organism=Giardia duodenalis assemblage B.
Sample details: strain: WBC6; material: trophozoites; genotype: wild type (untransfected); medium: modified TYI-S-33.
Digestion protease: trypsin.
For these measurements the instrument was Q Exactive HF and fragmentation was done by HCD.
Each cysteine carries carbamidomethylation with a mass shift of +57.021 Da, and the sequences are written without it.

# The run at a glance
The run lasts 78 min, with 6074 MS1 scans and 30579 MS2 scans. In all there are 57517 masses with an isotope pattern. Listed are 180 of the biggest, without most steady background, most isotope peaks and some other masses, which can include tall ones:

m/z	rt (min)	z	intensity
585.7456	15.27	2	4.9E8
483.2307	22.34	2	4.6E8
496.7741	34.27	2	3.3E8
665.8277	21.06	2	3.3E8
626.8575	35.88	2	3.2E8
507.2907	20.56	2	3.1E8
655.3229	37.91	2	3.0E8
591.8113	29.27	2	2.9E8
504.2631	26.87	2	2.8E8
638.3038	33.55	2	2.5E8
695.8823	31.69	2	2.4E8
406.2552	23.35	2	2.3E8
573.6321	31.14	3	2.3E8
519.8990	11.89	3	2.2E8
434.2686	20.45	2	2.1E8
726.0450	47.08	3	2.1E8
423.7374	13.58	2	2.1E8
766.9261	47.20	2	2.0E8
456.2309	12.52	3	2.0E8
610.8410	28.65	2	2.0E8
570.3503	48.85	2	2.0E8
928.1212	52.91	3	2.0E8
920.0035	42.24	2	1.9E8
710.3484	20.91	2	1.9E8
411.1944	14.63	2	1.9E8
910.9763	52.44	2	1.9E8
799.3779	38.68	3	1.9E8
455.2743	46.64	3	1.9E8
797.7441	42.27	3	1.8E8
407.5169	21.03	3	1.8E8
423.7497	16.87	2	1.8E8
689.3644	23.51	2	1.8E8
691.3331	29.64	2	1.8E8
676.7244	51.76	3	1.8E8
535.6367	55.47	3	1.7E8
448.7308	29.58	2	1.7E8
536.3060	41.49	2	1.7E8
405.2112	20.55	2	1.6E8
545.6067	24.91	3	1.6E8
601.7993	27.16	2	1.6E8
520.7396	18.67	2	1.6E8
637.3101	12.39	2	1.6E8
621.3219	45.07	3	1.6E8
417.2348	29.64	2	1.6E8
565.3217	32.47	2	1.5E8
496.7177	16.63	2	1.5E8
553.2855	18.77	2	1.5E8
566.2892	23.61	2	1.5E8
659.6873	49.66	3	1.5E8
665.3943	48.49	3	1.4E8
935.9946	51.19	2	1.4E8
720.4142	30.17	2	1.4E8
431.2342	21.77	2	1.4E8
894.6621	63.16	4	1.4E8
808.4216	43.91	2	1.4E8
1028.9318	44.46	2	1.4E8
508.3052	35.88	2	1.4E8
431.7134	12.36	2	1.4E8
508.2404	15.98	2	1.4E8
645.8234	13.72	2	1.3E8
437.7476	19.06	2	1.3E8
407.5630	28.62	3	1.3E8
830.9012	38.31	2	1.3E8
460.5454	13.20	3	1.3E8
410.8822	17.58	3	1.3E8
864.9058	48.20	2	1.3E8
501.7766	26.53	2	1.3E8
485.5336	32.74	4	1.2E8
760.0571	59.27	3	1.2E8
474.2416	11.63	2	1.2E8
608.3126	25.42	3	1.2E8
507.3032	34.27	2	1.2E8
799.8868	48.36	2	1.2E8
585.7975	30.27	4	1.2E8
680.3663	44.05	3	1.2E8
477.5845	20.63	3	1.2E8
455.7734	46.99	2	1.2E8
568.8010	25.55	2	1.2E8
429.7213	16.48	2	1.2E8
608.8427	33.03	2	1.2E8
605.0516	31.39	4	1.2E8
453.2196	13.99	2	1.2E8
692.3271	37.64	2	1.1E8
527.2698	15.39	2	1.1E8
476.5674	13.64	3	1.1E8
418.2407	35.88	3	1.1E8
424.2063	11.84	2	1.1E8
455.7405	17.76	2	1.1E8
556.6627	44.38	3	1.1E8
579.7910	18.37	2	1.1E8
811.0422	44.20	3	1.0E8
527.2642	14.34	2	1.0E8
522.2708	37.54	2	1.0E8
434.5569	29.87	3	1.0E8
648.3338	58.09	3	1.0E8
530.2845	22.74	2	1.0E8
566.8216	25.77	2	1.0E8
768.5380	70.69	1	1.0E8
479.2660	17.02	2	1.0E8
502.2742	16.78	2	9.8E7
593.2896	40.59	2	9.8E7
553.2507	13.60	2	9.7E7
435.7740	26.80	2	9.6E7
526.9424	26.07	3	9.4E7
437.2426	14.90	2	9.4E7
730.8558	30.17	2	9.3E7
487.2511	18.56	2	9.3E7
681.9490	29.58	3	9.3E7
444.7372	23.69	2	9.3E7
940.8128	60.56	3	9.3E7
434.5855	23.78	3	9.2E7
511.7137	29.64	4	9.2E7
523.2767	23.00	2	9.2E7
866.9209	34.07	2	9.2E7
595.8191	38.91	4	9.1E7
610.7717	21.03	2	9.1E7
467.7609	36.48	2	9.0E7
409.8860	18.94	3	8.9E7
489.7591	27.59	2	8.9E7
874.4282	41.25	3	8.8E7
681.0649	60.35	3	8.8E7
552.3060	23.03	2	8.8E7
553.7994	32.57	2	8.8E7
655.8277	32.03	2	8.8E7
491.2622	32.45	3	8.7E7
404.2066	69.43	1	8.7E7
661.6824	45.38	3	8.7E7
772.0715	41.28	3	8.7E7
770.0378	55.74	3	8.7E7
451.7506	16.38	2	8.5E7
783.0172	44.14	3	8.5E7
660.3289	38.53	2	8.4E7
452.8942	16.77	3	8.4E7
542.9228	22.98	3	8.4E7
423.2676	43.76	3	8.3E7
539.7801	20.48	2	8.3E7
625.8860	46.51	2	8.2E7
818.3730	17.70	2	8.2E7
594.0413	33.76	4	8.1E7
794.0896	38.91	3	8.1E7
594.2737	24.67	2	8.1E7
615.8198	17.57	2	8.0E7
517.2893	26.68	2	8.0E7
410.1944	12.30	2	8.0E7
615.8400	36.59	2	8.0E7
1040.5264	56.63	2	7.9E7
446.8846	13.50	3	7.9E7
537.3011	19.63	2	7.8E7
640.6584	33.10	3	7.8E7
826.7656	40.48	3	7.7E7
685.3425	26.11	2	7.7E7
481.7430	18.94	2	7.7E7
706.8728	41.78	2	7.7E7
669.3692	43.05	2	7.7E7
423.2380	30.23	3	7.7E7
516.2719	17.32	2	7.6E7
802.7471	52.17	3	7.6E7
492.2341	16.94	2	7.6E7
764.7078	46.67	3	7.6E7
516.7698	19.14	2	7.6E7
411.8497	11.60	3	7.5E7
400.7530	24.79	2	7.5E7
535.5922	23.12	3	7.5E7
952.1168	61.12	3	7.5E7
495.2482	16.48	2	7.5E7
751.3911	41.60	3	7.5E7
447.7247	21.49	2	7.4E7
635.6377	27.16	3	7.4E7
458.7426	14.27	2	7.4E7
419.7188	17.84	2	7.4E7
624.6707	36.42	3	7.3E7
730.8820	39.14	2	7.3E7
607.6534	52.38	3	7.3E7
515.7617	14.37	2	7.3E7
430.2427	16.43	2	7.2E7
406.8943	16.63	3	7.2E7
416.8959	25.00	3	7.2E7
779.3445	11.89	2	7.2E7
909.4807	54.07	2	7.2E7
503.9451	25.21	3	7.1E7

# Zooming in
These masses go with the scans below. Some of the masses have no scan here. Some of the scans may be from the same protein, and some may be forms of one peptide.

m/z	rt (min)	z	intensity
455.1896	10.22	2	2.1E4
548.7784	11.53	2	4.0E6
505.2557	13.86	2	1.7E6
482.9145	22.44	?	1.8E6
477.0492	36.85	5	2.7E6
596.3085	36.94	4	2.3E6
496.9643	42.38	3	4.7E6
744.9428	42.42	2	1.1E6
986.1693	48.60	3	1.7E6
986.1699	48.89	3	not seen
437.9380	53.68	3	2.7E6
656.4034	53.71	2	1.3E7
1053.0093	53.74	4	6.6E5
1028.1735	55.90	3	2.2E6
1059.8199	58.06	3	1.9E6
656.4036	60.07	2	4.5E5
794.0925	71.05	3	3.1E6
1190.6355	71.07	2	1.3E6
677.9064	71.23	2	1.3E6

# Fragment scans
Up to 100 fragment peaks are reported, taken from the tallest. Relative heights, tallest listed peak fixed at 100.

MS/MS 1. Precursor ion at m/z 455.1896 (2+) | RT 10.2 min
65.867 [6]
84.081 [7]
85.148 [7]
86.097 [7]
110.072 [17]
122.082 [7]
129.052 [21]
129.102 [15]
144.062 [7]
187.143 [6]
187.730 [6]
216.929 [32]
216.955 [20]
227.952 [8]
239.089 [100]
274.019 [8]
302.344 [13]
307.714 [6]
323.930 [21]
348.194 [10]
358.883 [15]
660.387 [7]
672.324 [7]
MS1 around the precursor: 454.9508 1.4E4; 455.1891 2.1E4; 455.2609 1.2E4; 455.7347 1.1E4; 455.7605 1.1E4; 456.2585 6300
Candidates: no peptide assigned

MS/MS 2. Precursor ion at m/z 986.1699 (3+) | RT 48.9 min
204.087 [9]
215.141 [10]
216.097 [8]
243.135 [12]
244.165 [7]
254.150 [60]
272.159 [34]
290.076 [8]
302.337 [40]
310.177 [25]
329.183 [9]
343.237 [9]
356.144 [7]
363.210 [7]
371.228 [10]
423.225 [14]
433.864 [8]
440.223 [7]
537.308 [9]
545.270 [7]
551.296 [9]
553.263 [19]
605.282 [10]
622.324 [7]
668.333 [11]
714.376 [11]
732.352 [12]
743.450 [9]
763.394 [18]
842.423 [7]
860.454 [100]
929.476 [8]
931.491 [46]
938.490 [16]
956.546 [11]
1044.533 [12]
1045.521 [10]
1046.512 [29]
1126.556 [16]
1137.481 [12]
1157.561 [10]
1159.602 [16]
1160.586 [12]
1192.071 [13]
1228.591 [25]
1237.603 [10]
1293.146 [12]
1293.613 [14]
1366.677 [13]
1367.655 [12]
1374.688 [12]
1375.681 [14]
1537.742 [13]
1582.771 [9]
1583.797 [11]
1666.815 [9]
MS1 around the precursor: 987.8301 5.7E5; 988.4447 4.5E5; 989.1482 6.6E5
Candidates:
  ASLVTTMYPDPIKYSQLDAPPINEYK with an M+2 precursor | confident, 99%
Fragment ions:
216.097,internal SQ
244.165,a3
254.150,b3-H2O
272.159,b3
310.177,y2
329.183,internal SQL
371.228,b4
423.225,internal PDPI
553.263,y4
714.376,internal PDPIKY
763.394,y6
860.454,y7
929.476,y16-H2O(2+)
931.491,y8
938.490,y16(2+)
1044.533,y18(2+)
1046.512,y9
1159.602,y10
1374.688,y12
1375.681,y12+i
1537.742,y13

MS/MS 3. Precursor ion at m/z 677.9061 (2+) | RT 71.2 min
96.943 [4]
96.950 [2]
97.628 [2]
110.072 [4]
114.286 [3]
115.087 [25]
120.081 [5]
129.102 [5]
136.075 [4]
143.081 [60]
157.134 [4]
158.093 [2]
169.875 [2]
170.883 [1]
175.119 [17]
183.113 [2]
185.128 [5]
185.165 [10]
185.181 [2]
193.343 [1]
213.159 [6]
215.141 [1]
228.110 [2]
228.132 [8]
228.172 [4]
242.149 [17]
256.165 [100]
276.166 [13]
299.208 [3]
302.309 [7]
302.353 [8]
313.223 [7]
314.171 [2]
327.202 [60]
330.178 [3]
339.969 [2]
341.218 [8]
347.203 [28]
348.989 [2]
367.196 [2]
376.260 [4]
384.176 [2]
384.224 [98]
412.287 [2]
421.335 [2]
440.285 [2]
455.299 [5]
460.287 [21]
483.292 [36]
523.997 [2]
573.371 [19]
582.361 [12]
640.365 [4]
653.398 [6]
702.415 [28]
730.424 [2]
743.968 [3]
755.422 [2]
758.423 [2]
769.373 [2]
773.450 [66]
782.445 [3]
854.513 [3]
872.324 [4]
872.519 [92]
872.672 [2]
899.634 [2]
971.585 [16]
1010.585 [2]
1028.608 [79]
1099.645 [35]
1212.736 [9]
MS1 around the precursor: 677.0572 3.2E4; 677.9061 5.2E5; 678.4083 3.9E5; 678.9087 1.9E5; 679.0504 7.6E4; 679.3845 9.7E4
Candidates:
  (carb)-VLAGVVAELIATR | probable, 90%
Fragment ions:
115.087,a1
143.081,b1
157.134,internal LA-CO
158.093,y1-NH3
175.119,y1
185.128,internal LA
228.132,internal AGV
228.172,a2
242.149,internal LAG
256.165,b2
276.166,y2
299.208,a3
314.171,internal AEL
327.202,b3
330.178,y3-NH3
341.218,internal LAGV
347.203,y3
384.224,b4
455.299,a5
460.287,y4
483.292,b5
573.371,y5
582.361,b6
653.398,b7
702.415,y6
773.450,y7
782.445,b8
854.513,y8-H2O
872.519,y8
971.585,y9
1028.608,y10
1099.645,y11
1212.736,y12

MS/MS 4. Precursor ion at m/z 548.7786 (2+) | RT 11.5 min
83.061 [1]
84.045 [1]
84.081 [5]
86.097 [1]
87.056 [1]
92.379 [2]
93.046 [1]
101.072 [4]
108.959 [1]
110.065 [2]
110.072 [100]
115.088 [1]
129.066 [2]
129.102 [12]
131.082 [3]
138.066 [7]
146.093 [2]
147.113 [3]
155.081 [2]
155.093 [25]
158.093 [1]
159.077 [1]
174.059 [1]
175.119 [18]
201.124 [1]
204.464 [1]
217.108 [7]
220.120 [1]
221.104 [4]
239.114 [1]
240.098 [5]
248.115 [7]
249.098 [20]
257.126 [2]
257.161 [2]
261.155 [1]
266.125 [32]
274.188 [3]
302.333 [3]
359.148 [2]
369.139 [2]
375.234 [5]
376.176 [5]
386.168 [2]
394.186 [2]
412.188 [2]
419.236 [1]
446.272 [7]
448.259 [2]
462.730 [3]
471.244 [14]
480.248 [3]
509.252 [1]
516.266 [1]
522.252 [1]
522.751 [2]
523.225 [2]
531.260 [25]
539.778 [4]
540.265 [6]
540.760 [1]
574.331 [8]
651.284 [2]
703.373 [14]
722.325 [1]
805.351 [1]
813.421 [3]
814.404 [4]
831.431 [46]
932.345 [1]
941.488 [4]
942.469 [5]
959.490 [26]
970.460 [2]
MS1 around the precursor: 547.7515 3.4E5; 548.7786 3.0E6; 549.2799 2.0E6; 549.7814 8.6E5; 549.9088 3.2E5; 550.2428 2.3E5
Candidates:
  HQQEQATVR | confident, 99%
Fragment ions:
84.045,Imm-E-H2O
101.072,Imm-Q
110.072,Imm-H
158.093,y1-NH3
175.119,y1
201.124,internal TV
248.115,b2-H2O
249.098,b2-NH3
257.126,internal QQ
257.161,y2-NH3
266.125,b2
274.188,y2
375.234,y3
376.176,b3-H2O
386.168,internal QQE
394.186,b3
412.188,b7(2+)
446.272,y4
471.244,y8-H2O(2+)
480.248,y8(2+)
523.225,b4
539.778,prec-H2O(2+)
540.265,prec-NH3(2+)
574.331,y5
651.284,b5
703.373,y6
722.325,b6
805.351,b7-H2O
813.421,y7-H2O
814.404,y7-NH3
831.431,y7
941.488,y8-H2O
942.469,y8-NH3
959.490,y8

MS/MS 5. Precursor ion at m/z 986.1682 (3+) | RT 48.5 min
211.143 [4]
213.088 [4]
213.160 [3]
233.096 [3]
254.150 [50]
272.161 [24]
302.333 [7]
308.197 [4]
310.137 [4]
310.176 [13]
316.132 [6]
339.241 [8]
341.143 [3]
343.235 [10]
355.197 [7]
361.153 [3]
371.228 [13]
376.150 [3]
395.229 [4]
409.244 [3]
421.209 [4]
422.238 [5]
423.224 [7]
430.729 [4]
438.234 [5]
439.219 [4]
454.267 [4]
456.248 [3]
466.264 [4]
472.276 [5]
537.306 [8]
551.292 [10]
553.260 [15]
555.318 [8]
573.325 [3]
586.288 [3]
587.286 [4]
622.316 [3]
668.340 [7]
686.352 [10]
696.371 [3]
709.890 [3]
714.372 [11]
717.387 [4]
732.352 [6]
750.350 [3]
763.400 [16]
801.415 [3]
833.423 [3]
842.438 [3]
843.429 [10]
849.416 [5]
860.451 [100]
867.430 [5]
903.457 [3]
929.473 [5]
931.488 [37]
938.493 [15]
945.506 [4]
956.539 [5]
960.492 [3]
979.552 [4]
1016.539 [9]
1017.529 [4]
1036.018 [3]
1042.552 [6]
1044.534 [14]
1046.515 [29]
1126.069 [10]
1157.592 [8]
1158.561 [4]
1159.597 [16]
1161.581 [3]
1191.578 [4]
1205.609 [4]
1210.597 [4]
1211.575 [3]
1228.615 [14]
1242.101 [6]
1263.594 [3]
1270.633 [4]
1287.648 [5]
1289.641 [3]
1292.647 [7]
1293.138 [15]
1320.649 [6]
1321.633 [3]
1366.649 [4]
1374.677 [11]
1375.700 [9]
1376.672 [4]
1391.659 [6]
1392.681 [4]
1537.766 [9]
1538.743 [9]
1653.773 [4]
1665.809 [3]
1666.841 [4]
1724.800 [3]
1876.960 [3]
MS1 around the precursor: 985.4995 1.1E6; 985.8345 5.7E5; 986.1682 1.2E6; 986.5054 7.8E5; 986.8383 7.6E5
Candidates:
  ASLVTTMYPDPIKYSQLDAPPINEYK with an M+2 precursor | confident, 99%
Fragment ions:
211.143,internal PI
213.088,internal PD
213.160,internal LV
233.096,internal TM
254.150,b3-H2O
272.161,b3
308.197,internal PPI
310.176,y2
339.241,internal PIK
343.235,a4
371.228,b4
376.150,internal YPD
421.209,y3-H2O
422.238,internal PPIN
423.224,internal PDPI
430.729,y7(2+)
439.219,y3
454.267,b5-H2O
472.276,b5
553.260,y4
555.318,b6-H2O
573.325,b6
686.352,b7-H2O
763.400,y6
833.423,y14(2+)
842.438,y7-H2O
843.429,y7-NH3
849.416,b8-H2O
860.451,y7
867.430,b8
931.488,y8
938.493,y16(2+)
1036.018,y18-NH3(2+)
1044.534,y18(2+)
1046.515,y9
1126.069,y19(2+)
1158.561,b11-H2O
1159.597,y10
1191.578,y20(2+)
1242.101,y21(2+)
1270.633,y11-NH3
1287.648,y11
1289.641,b12
1292.647,y22(2+)
1293.138,y22(2+)+i
1374.677,y12
1537.766,y13

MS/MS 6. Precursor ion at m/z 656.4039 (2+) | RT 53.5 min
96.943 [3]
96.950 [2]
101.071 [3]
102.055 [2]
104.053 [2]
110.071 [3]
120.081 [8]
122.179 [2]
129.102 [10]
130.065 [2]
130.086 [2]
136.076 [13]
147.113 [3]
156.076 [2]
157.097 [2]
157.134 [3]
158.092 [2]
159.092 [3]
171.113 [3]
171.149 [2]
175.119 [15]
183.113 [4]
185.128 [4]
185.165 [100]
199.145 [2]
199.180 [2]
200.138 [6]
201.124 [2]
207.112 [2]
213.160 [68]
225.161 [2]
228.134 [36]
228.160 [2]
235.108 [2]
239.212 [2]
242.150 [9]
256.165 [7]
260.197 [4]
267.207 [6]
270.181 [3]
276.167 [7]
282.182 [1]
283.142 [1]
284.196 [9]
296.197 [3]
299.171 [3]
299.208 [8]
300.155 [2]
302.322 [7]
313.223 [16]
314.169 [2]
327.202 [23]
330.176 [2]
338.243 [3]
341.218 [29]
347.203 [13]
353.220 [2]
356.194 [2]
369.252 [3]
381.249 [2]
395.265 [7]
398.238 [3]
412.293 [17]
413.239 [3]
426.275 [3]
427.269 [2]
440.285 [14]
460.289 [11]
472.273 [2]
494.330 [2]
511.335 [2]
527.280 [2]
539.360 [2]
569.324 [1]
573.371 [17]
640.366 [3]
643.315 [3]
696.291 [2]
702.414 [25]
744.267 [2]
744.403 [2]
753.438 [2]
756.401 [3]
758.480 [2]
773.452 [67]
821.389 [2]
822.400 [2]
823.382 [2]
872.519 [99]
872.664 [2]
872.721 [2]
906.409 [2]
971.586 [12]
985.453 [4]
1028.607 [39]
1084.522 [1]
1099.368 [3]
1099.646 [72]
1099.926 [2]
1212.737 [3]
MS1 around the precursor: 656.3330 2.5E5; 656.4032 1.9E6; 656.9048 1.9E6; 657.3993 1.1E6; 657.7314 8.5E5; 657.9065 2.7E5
Relative to scan 3, the neutral mass is about 43.00 Da lighter. The peaks in common include scan 3's y5, y6, y7, y8, y9, y10, y11 and y12. Moved by the same mass: scan 3's b2 to 213.160, b3 to 284.196, b4 to 341.218, b5 to 440.285, b6 to 539.360.
Candidates:
  VLAGVVAELIATR | confident, 99%
Fragment ions:
102.055,Imm-E
129.102,internal GV-CO
157.097,internal GV
157.134,internal LA-CO
158.092,y1-NH3
171.113,internal VA
171.149,internal VV-CO
175.119,y1
185.128,internal LA
185.165,a2
199.145,internal VV
213.160,b2
228.134,internal AGV
242.150,internal LAG
256.165,internal GVV
270.181,internal VVA
276.167,y2
284.196,b3
300.155,internal VAE
313.223,a4
314.169,internal AEL
327.202,internal AGVV
330.176,y3-NH3
341.218,b4
347.203,y3
412.293,a5
413.239,internal VAEL
440.285,b5
460.289,y4
539.360,b6
573.371,y5
702.414,y6
773.452,y7
872.519,y8
971.586,y9
1028.607,y10
1099.646,y11
1212.737,y12

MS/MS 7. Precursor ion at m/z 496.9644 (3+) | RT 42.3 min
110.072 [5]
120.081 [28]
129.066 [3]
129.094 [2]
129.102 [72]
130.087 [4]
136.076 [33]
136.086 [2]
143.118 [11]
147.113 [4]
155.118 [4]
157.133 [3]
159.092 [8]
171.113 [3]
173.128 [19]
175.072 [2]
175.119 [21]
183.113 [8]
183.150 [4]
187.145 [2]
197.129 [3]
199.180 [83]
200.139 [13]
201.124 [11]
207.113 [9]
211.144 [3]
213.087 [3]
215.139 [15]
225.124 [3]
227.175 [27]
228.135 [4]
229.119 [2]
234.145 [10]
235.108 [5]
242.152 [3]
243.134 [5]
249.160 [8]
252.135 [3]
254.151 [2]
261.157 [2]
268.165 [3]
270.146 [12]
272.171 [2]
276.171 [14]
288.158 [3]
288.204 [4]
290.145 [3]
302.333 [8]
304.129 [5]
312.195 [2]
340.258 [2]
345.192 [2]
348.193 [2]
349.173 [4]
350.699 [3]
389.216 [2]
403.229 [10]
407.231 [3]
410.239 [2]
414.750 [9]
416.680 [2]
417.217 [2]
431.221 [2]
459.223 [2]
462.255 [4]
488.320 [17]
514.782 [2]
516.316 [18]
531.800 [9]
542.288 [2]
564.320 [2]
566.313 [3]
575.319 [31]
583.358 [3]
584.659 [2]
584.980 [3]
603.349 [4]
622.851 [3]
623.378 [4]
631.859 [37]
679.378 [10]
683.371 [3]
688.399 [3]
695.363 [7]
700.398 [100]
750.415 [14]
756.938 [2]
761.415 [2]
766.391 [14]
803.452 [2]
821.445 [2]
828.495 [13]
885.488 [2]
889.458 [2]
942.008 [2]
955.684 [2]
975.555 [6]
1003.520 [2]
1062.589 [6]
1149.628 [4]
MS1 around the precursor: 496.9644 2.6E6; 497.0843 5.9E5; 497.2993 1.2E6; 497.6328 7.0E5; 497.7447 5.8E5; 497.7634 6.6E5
Candidates:
  LILSSFKPDVTLR | confident, 99%
Fragment ions:
120.081,Imm-F
173.128,internal LS-CO
175.072,internal SS
175.119,y1
183.113,internal LS-H2O
187.145,internal TL-CO
197.129,internal TL-H2O
199.180,a2
201.124,internal LS
207.113,internal SF-CO
213.087,internal PD
215.139,internal TL
227.175,b2
235.108,internal SF
270.146,internal LSS-H2O
276.171,internal FK
288.158,internal LSS
288.204,y2
340.258,b3
350.699,y6(2+)
414.750,y7(2+)
488.320,y4
531.800,y9(2+)
566.313,y10-H2O(2+)
575.319,y10(2+)
603.349,y5
622.851,y11-H2O(2+)
631.859,y11(2+)
683.371,y6-NH3
688.399,y12(2+)
700.398,y6
828.495,y7
975.555,y8
1062.589,y9
1149.628,y10
Apparently also in the isolation window: ELAYLIDR, 2+, precursor 496.77. Ions: b2 243.134, y2 290.145, y3 403.229, y4 516.316, y5 679.378, y6 750.415

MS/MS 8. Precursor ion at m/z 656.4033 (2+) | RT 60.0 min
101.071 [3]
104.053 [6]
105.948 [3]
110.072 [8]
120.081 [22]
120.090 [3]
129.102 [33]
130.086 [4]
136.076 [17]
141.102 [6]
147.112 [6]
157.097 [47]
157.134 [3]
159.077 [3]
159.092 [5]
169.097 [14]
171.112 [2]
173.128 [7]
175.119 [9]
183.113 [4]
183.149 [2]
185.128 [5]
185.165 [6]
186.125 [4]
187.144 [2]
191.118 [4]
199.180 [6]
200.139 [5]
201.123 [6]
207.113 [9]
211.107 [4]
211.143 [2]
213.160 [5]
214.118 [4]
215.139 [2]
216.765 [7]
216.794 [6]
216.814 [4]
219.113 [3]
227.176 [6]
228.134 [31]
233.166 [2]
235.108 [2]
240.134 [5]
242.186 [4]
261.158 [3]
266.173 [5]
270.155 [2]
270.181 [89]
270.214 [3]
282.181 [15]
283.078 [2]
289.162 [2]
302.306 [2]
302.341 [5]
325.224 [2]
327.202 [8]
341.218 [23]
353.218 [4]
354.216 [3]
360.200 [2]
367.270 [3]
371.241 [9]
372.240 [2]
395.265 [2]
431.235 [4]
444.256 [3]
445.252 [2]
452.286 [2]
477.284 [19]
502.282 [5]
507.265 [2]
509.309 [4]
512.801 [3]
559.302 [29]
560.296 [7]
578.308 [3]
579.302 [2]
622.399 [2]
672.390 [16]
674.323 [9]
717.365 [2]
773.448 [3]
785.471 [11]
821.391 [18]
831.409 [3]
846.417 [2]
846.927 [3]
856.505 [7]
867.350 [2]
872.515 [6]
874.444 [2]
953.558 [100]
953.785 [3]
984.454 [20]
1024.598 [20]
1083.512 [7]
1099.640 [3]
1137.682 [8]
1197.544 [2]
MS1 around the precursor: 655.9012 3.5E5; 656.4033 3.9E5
Same precursor as scan 6, but 7 min later. The peaks in common include scan 6's b2, b4, y1, y7, y8 and y11.
Candidates:
  VLAGVVAELIATR | probable, 90%
Fragment ions:
175.119,y1
185.165,a2
213.160,b2
341.218,b4
477.284,y9-H2O(2+)
773.448,y7
872.515,y8
1099.640,y11
1137.682,b12
Apparently also in the isolation window: INVYFNEAAGGR, 2+, precursor 655.83. Ions: b2 228.134, y3 289.162, b3 327.202, y4 360.200, y5 431.235, y7 674.323, y8 821.391, y9 984.454, y10 1083.512

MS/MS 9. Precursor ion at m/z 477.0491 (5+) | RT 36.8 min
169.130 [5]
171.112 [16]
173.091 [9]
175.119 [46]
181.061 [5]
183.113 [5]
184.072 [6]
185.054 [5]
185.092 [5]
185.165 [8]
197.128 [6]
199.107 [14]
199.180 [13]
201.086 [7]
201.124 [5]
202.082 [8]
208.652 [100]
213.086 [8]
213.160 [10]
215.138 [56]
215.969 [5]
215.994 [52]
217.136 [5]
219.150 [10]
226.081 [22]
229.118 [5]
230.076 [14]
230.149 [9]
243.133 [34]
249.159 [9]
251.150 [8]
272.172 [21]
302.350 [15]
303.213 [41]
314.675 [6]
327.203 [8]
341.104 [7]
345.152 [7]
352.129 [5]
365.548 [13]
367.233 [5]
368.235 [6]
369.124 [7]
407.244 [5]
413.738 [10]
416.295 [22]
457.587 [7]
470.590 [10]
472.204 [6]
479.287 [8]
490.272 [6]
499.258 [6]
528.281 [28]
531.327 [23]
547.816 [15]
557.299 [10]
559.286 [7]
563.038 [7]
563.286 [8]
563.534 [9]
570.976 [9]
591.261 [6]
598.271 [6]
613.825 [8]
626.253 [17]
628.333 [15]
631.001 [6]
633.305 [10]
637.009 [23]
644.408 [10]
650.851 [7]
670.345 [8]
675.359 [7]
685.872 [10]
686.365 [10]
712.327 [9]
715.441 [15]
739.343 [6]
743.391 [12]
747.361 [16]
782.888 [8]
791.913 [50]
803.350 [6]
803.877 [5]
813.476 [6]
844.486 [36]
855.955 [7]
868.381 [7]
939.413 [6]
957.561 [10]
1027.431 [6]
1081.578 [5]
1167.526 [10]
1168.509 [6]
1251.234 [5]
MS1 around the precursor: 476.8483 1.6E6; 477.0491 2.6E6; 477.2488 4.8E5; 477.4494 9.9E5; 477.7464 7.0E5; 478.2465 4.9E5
Candidates:
  LENDPTKPDFEHIEALDLKR with an M+1 precursor | confident, 99%
Fragment ions:
171.112,internal PT-CO
173.091,internal EA-CO
175.119,y1
185.092,internal DP-CO
199.107,internal PT
201.086,internal EA
201.124,internal LD-CO
202.082,internal ND-CO
208.652,y3(2+)
213.086,internal DP
215.138,a2
229.118,internal LD
230.076,internal ND
230.149,internal TK
243.133,b2
251.150,internal HI
303.213,y2
327.203,internal PTK
365.548,y9(3+)
413.738,y7-H2O(2+)
416.295,y3
457.587,y11(3+)
472.204,b4
479.287,y8(2+)
528.281,y13(3+)
531.327,y4
547.816,y9(2+)
570.976,y14(3+)
626.253,internal PDFEH
637.009,y16(3+)
644.408,y5
675.359,y17(3+)
685.872,y11(2+)
712.327,b12(2+)
715.441,y6
739.343,internal PDFEHI
743.391,y12(2+)
791.913,y13(2+)
844.486,y7
855.955,y14(2+)
957.561,y8

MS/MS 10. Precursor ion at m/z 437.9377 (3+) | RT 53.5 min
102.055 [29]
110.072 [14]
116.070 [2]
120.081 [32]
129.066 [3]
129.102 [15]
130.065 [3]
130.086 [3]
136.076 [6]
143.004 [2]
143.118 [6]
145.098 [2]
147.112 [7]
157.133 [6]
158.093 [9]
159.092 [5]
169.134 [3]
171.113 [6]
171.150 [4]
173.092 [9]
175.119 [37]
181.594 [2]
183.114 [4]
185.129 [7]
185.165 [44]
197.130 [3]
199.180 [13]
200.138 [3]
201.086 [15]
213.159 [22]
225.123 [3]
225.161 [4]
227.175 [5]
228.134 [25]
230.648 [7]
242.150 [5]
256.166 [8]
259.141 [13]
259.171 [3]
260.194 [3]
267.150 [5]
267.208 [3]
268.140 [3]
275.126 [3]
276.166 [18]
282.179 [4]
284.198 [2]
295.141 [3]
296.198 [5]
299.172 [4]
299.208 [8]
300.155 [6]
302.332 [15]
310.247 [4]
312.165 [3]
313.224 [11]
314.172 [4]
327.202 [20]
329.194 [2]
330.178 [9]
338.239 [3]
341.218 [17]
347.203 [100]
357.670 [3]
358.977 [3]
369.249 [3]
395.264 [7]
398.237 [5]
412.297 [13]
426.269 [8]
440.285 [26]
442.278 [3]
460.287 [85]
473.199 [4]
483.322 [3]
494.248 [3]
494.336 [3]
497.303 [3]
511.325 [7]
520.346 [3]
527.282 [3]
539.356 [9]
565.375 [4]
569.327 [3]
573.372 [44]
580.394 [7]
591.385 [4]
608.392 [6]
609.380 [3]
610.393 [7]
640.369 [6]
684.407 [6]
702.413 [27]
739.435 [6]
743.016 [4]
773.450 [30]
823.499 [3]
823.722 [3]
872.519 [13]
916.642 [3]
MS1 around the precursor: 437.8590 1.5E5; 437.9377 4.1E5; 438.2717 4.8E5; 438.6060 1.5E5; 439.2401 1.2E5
The same neutral mass as scan 8, at another charge, but 6 min earlier. The peaks in common include that scan's b2, b4, y1, y7 and y8.
Candidates:
  VLAGVVAELIATR | confident, 99%
Fragment ions:
102.055,Imm-E
129.066,internal AG
143.118,internal VA-CO
145.098,internal AT-CO
157.133,internal LA-CO
158.093,y1-NH3
171.113,internal VA
173.092,internal AT
175.119,y1
185.129,internal LA
185.165,a2
199.180,internal LI-CO
201.086,internal AE
213.159,b2
227.175,internal LI
228.134,internal AGV
230.648,y4(2+)
242.150,internal LAG
256.166,internal GVV
259.141,y2-NH3
276.166,y2
284.198,b3
300.155,internal VAE
313.224,a4
314.172,internal AEL
327.202,internal AGVV
329.194,y3-H2O
330.178,y3-NH3
341.218,b4
347.203,y3
440.285,b5
442.278,y4-H2O
460.287,y4
539.356,b6
573.372,y5
610.393,b7
684.407,y6-H2O
702.413,y6
739.435,b8
773.450,y7
872.519,y8

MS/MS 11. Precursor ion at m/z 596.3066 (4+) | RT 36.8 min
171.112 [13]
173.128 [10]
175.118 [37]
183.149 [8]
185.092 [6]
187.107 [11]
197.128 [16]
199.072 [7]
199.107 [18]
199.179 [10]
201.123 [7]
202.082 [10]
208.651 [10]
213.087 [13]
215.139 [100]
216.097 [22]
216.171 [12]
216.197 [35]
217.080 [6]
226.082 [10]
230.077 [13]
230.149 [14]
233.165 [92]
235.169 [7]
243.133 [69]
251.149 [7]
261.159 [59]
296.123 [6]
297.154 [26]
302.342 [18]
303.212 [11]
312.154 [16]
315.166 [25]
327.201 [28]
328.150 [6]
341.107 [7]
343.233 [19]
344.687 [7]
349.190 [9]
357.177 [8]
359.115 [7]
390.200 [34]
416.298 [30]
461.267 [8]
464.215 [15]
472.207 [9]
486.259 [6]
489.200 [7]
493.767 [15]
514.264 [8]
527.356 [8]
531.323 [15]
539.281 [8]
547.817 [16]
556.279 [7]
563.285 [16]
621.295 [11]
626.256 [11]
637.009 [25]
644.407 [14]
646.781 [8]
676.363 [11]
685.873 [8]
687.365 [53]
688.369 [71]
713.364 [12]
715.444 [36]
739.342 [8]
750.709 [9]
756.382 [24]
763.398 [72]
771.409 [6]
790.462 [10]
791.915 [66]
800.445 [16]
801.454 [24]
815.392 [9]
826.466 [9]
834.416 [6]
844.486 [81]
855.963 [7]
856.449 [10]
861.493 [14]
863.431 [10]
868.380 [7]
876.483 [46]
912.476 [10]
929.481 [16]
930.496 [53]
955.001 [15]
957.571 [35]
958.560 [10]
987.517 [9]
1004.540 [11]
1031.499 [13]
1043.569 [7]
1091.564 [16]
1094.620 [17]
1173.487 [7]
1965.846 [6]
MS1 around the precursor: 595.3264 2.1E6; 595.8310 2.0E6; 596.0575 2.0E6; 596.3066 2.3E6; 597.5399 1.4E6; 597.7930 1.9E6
Candidates:
  LENDPTKPDFEHIEALDLKR with an M+2 precursor | likely, 70%
  LEN(deam)DPTKPDFEHIEALDLKR with an M+1 precursor | unlikely, 20%
Fragment ions (best match):
175.118,y1
208.651,y3(2+)
215.139,a2
243.133,b2
303.212,y2
327.201,internal PTK
357.177,b3
416.298,y3
472.207,b4
489.200,internal PDFE
531.323,y4
539.281,internal PTKPD
547.817,y9(2+)
626.256,internal PDFEH
637.009,y16(3+)
644.407,y5
685.873,y11(2+)
713.364,y18(3+)
715.444,y6
739.342,internal PDFEHI
756.382,y19(3+)
791.915,y13(2+)
844.486,y7
855.963,y14(2+)
955.001,y16(2+)
957.571,y8
1094.620,y9

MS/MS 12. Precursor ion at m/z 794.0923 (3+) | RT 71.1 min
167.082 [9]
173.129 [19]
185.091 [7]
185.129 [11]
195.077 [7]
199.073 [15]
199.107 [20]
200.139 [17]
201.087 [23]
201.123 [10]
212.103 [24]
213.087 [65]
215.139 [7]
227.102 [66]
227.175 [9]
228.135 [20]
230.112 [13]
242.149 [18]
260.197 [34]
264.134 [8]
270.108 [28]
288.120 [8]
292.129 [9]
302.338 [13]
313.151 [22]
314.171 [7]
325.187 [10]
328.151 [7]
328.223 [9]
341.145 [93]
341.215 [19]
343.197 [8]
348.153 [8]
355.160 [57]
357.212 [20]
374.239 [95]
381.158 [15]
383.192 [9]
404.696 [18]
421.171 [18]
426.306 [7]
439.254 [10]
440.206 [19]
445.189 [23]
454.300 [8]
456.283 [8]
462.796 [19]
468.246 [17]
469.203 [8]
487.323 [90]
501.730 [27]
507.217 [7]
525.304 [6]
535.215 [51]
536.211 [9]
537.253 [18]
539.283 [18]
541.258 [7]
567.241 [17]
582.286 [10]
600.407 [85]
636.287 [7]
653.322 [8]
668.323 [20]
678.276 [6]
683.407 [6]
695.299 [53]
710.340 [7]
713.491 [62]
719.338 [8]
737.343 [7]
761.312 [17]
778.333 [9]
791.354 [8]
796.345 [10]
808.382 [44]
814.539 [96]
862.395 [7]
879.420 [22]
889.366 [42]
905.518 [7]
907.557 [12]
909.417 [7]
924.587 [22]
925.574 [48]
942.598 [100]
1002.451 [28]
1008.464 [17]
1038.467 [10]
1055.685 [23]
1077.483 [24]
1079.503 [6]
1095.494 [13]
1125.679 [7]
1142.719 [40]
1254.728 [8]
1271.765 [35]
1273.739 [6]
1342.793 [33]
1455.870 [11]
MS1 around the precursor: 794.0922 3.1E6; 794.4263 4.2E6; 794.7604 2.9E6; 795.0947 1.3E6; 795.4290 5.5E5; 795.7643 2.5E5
Candidates:
  (ac)-STPENPEQLAESIQTLLLNIK | confident, 99%
Fragment ions:
173.129,internal SI-CO
185.129,internal LA
199.107,internal TP
200.139,internal LN-CO
201.087,internal AE
201.123,internal SI
212.103,internal NP
213.087,b2-H2O
215.139,internal TL
227.102,internal PE
227.175,internal LL
228.135,internal LN
230.112,internal QT
242.149,internal QL
260.197,y2
270.108,internal AES-H2O
288.120,internal AES
314.171,internal LAE
325.187,internal IQT-H2O
328.151,b3
328.223,internal TLL
341.145,internal PEN
341.215,internal LLN
343.197,internal IQT
355.160,internal PEQ
357.212,y3-NH3
374.239,y3
454.300,internal LLLN
456.283,internal IQTL
462.796,y8-H2O(2+)
468.246,internal PEQL
469.203,internal NPEQ
487.323,y4
539.283,internal PEQLA
567.241,internal PENPE
600.407,y5
668.323,internal PEQLAE
695.299,internal PENPEQ
713.491,y6
814.539,y7
905.518,y16(2+)
924.587,y8-H2O
925.574,y8-NH3
942.598,y8
1038.467,b9
1055.685,y9
1125.679,y10-NH3
1142.719,y10
1254.728,y11-NH3
1271.765,y11
1342.793,y12
1455.870,y13

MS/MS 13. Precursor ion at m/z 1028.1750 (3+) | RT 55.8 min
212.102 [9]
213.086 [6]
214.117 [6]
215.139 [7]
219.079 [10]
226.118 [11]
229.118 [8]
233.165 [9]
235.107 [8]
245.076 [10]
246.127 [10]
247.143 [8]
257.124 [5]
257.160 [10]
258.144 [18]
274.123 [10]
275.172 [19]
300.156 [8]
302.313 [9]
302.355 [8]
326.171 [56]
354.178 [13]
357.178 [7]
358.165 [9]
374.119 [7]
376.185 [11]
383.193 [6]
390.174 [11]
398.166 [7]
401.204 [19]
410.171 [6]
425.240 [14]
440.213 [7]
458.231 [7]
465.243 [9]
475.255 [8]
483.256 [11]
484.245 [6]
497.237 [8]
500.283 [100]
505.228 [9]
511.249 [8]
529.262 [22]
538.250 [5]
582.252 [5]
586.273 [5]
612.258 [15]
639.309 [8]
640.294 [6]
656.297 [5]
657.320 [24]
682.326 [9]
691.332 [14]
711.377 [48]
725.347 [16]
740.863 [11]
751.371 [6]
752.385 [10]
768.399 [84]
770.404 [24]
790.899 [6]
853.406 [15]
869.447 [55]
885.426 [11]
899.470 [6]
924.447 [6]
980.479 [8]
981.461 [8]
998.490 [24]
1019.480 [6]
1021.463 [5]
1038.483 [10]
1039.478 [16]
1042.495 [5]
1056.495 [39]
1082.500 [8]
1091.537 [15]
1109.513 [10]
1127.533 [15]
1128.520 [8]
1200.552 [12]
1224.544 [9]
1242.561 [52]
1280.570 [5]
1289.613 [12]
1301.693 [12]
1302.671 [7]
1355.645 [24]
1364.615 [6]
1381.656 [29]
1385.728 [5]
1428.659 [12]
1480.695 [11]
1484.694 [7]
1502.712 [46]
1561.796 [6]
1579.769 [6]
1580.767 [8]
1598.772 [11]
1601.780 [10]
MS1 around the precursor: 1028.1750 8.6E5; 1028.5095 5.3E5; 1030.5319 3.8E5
Candidates:
  ADLTGAQLDGNPLDVVFLDEETGPNPQQK with an M+1 precursor | confident, 99%
Fragment ions:
212.102,internal NP
215.139,internal LT
226.118,internal PQ
229.118,internal DL
245.076,internal DE
247.143,internal VF
257.124,internal QQ
257.160,y2-H2O
258.144,y2-NH3
275.172,y2
300.156,b3
326.171,internal PLD
354.178,internal PQQ
357.178,internal QLD
374.119,internal DEE
376.185,internal FLD
383.193,b4-H2O
401.204,b4
425.240,internal PLDV
440.213,b5-H2O
475.255,internal VFLD
483.256,y4-NH3
500.283,y4
505.228,internal FLDE
511.249,b6-H2O
529.262,b6
639.309,b7-H2O
640.294,b7-NH3
657.320,b7
711.377,y6
751.371,y7-NH3
768.399,y7
770.404,b8
869.447,y8
885.426,b9
924.447,b10-H2O
980.479,y9-H2O
981.461,y9-NH3
998.490,y9
1038.483,b11-H2O
1039.478,b11-NH3
1056.495,b11
1109.513,y10-H2O
1127.533,y10
1224.544,y11-H2O
1242.561,y11
1355.645,y12
1381.656,b14
1484.694,y13-H2O
1502.712,y13
1561.796,b16-H2O
1601.780,y14

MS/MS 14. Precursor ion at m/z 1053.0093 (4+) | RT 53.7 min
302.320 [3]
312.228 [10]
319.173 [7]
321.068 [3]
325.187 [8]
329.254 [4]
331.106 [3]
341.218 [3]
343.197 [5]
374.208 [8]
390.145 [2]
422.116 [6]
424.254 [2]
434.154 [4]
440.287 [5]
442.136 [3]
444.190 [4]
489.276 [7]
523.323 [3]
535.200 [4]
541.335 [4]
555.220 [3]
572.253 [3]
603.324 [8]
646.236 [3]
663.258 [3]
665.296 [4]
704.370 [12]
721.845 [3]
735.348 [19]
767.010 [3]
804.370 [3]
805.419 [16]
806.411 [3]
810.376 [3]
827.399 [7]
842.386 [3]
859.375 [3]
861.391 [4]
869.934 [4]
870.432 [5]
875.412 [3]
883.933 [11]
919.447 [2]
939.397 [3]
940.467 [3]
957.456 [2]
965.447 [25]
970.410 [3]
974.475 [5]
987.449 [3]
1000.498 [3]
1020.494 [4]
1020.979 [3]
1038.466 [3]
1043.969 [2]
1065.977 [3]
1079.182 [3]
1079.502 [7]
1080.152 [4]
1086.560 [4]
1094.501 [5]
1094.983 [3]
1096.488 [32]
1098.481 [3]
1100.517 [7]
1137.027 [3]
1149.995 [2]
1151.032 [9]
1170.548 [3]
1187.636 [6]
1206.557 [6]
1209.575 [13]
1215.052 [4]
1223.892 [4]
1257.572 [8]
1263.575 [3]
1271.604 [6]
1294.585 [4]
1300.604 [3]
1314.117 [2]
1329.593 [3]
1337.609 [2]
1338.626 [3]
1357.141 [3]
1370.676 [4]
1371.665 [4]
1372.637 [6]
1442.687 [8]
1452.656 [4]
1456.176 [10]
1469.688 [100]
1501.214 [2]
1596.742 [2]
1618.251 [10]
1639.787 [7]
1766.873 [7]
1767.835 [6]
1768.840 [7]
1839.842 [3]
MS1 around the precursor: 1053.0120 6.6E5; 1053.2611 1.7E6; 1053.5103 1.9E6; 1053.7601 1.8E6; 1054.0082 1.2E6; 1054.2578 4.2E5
Candidates:
  VVIQTCCLPNLPLGHVGDVCHAEGIPYIMCTTNGLSGR | confident, 99%
Fragment ions:
312.228,b3
319.173,y3
321.068,internal CC
325.187,internal LPN
341.218,internal VIQ
343.197,internal IQT
374.208,internal IPY
390.145,internal QTC
422.116,internal TCC
434.154,internal CCL
440.287,b4
489.276,y5
523.323,b5-H2O
535.200,internal TCCL
541.335,b5
603.324,y6
704.370,y7
735.348,y13(2+)
805.419,y8
861.391,b7
957.456,b8-NH3
965.447,y9
974.475,b8
1079.182,y30(3+)
1096.488,y10
1209.575,y11
1314.117,b24(2+)
1370.676,b25(2+)
1372.637,y12
1452.656,y13-NH3
1456.176,y27(2+)
1469.688,y13
1618.251,y30(2+)
1639.787,y15
1768.840,y16

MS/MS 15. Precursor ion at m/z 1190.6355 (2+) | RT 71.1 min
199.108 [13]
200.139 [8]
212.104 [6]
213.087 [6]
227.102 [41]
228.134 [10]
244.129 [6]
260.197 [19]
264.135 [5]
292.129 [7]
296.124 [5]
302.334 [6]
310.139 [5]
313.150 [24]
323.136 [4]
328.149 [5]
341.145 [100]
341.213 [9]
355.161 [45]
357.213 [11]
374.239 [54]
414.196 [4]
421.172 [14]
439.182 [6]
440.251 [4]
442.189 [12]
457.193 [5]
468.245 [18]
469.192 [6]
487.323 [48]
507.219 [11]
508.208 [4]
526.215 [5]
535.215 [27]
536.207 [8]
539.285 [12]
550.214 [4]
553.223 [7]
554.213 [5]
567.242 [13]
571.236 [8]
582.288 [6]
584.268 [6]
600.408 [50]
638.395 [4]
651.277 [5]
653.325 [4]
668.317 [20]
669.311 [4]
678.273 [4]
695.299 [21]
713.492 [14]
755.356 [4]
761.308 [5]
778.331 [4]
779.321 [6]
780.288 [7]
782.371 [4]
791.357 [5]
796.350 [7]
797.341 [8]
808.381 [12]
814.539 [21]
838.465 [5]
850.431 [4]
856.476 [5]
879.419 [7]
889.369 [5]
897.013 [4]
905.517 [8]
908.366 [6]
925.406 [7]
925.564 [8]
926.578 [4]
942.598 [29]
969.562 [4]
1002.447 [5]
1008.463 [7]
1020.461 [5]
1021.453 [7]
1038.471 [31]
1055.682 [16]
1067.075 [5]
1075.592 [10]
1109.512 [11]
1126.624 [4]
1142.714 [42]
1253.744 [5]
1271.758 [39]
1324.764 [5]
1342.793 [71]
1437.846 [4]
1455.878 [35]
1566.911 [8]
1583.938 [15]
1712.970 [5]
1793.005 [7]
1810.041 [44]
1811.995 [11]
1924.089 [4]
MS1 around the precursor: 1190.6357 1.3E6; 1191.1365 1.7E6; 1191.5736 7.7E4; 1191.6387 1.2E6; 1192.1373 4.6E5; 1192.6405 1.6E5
Same neutral mass as scan 12, in a different charge state and at about the same time. Shared peaks include scan 12's y7, y8, y9, y10, y11, y12, y13 and y16(2+).
Candidates:
  (ac)-STPENPEQLAESIQTLLLNIK | confident, 99%
Fragment ions:
199.108,internal TP
200.139,internal LN-CO
212.104,internal NP
213.087,b2-H2O
227.102,internal PE
228.134,internal LN
260.197,y2
310.139,b3-H2O
323.136,internal PEN-H2O
328.149,b3
341.145,internal PEN
355.161,internal PEQ
357.213,y3-NH3
374.239,y3
439.182,b4-H2O
457.193,b4
468.245,internal PEQL
487.323,y4
539.285,internal PEQLA
553.223,b5-H2O
554.213,b5-NH3
567.242,internal PENPE
571.236,b5
600.408,y5
695.299,internal PENPEQ
713.492,y6
779.321,b7-H2O
814.539,y7
897.013,y16-NH3(2+)
905.517,y16(2+)
908.366,b8-NH3
925.564,y8-NH3
942.598,y8
1020.461,b9-H2O
1021.453,b9-NH3
1038.471,b9
1055.682,y9
1067.075,y19-NH3(2+)
1075.592,y19(2+)
1109.512,b10
1142.714,y10
1253.744,y11-H2O
1271.758,y11
1342.793,y12
1455.878,y13
1566.911,y14-NH3
1583.938,y14
1712.970,y15
1793.005,y16-NH3
1810.041,y16
1924.089,y17

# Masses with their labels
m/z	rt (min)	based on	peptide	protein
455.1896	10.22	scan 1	not assigned	-
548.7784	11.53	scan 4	HQQEQATVR	Heat shock factor binding protein (A0A132NQY6)
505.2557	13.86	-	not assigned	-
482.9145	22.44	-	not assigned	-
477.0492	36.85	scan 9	LENDPTKPDFEHIEALDLKR with an M+1 precursor	-
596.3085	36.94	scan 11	LENDPTKPDFEHIEALDLKR with an M+2 precursor (uncertain)	-
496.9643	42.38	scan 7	LILSSFKPDVTLR	-
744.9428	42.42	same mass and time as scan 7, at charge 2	LILSSFKPDVTLR	-
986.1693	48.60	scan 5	ASLVTTMYPDPIKYSQLDAPPINEYK with an M+2 precursor	-
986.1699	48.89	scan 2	ASLVTTMYPDPIKYSQLDAPPINEYK with an M+2 precursor	-
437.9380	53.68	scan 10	VLAGVVAELIATR	-
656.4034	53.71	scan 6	VLAGVVAELIATR	-
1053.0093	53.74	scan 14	VVIQTCCLPNLPLGHVGDVCHAEGIPYIMCTTNGLSGR	-
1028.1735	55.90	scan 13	ADLTGAQLDGNPLDVVFLDEETGPNPQQK with an M+1 precursor	-
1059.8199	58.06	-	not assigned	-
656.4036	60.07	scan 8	VLAGVVAELIATR	-
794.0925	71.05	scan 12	(ac)-STPENPEQLAESIQTLLLNIK	Heat shock factor binding protein (A0A132NQY6)
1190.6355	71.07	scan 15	(ac)-STPENPEQLAESIQTLLLNIK	Heat shock factor binding protein (A0A132NQY6)
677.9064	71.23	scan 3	(carb)-VLAGVVAELIATR	-

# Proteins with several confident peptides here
- Scans 4, 12 and 15: 2 peptides of Heat shock factor binding protein (QR46_3523, A0A132NQY6). These scans cover residues 2-31 of its 62 residues.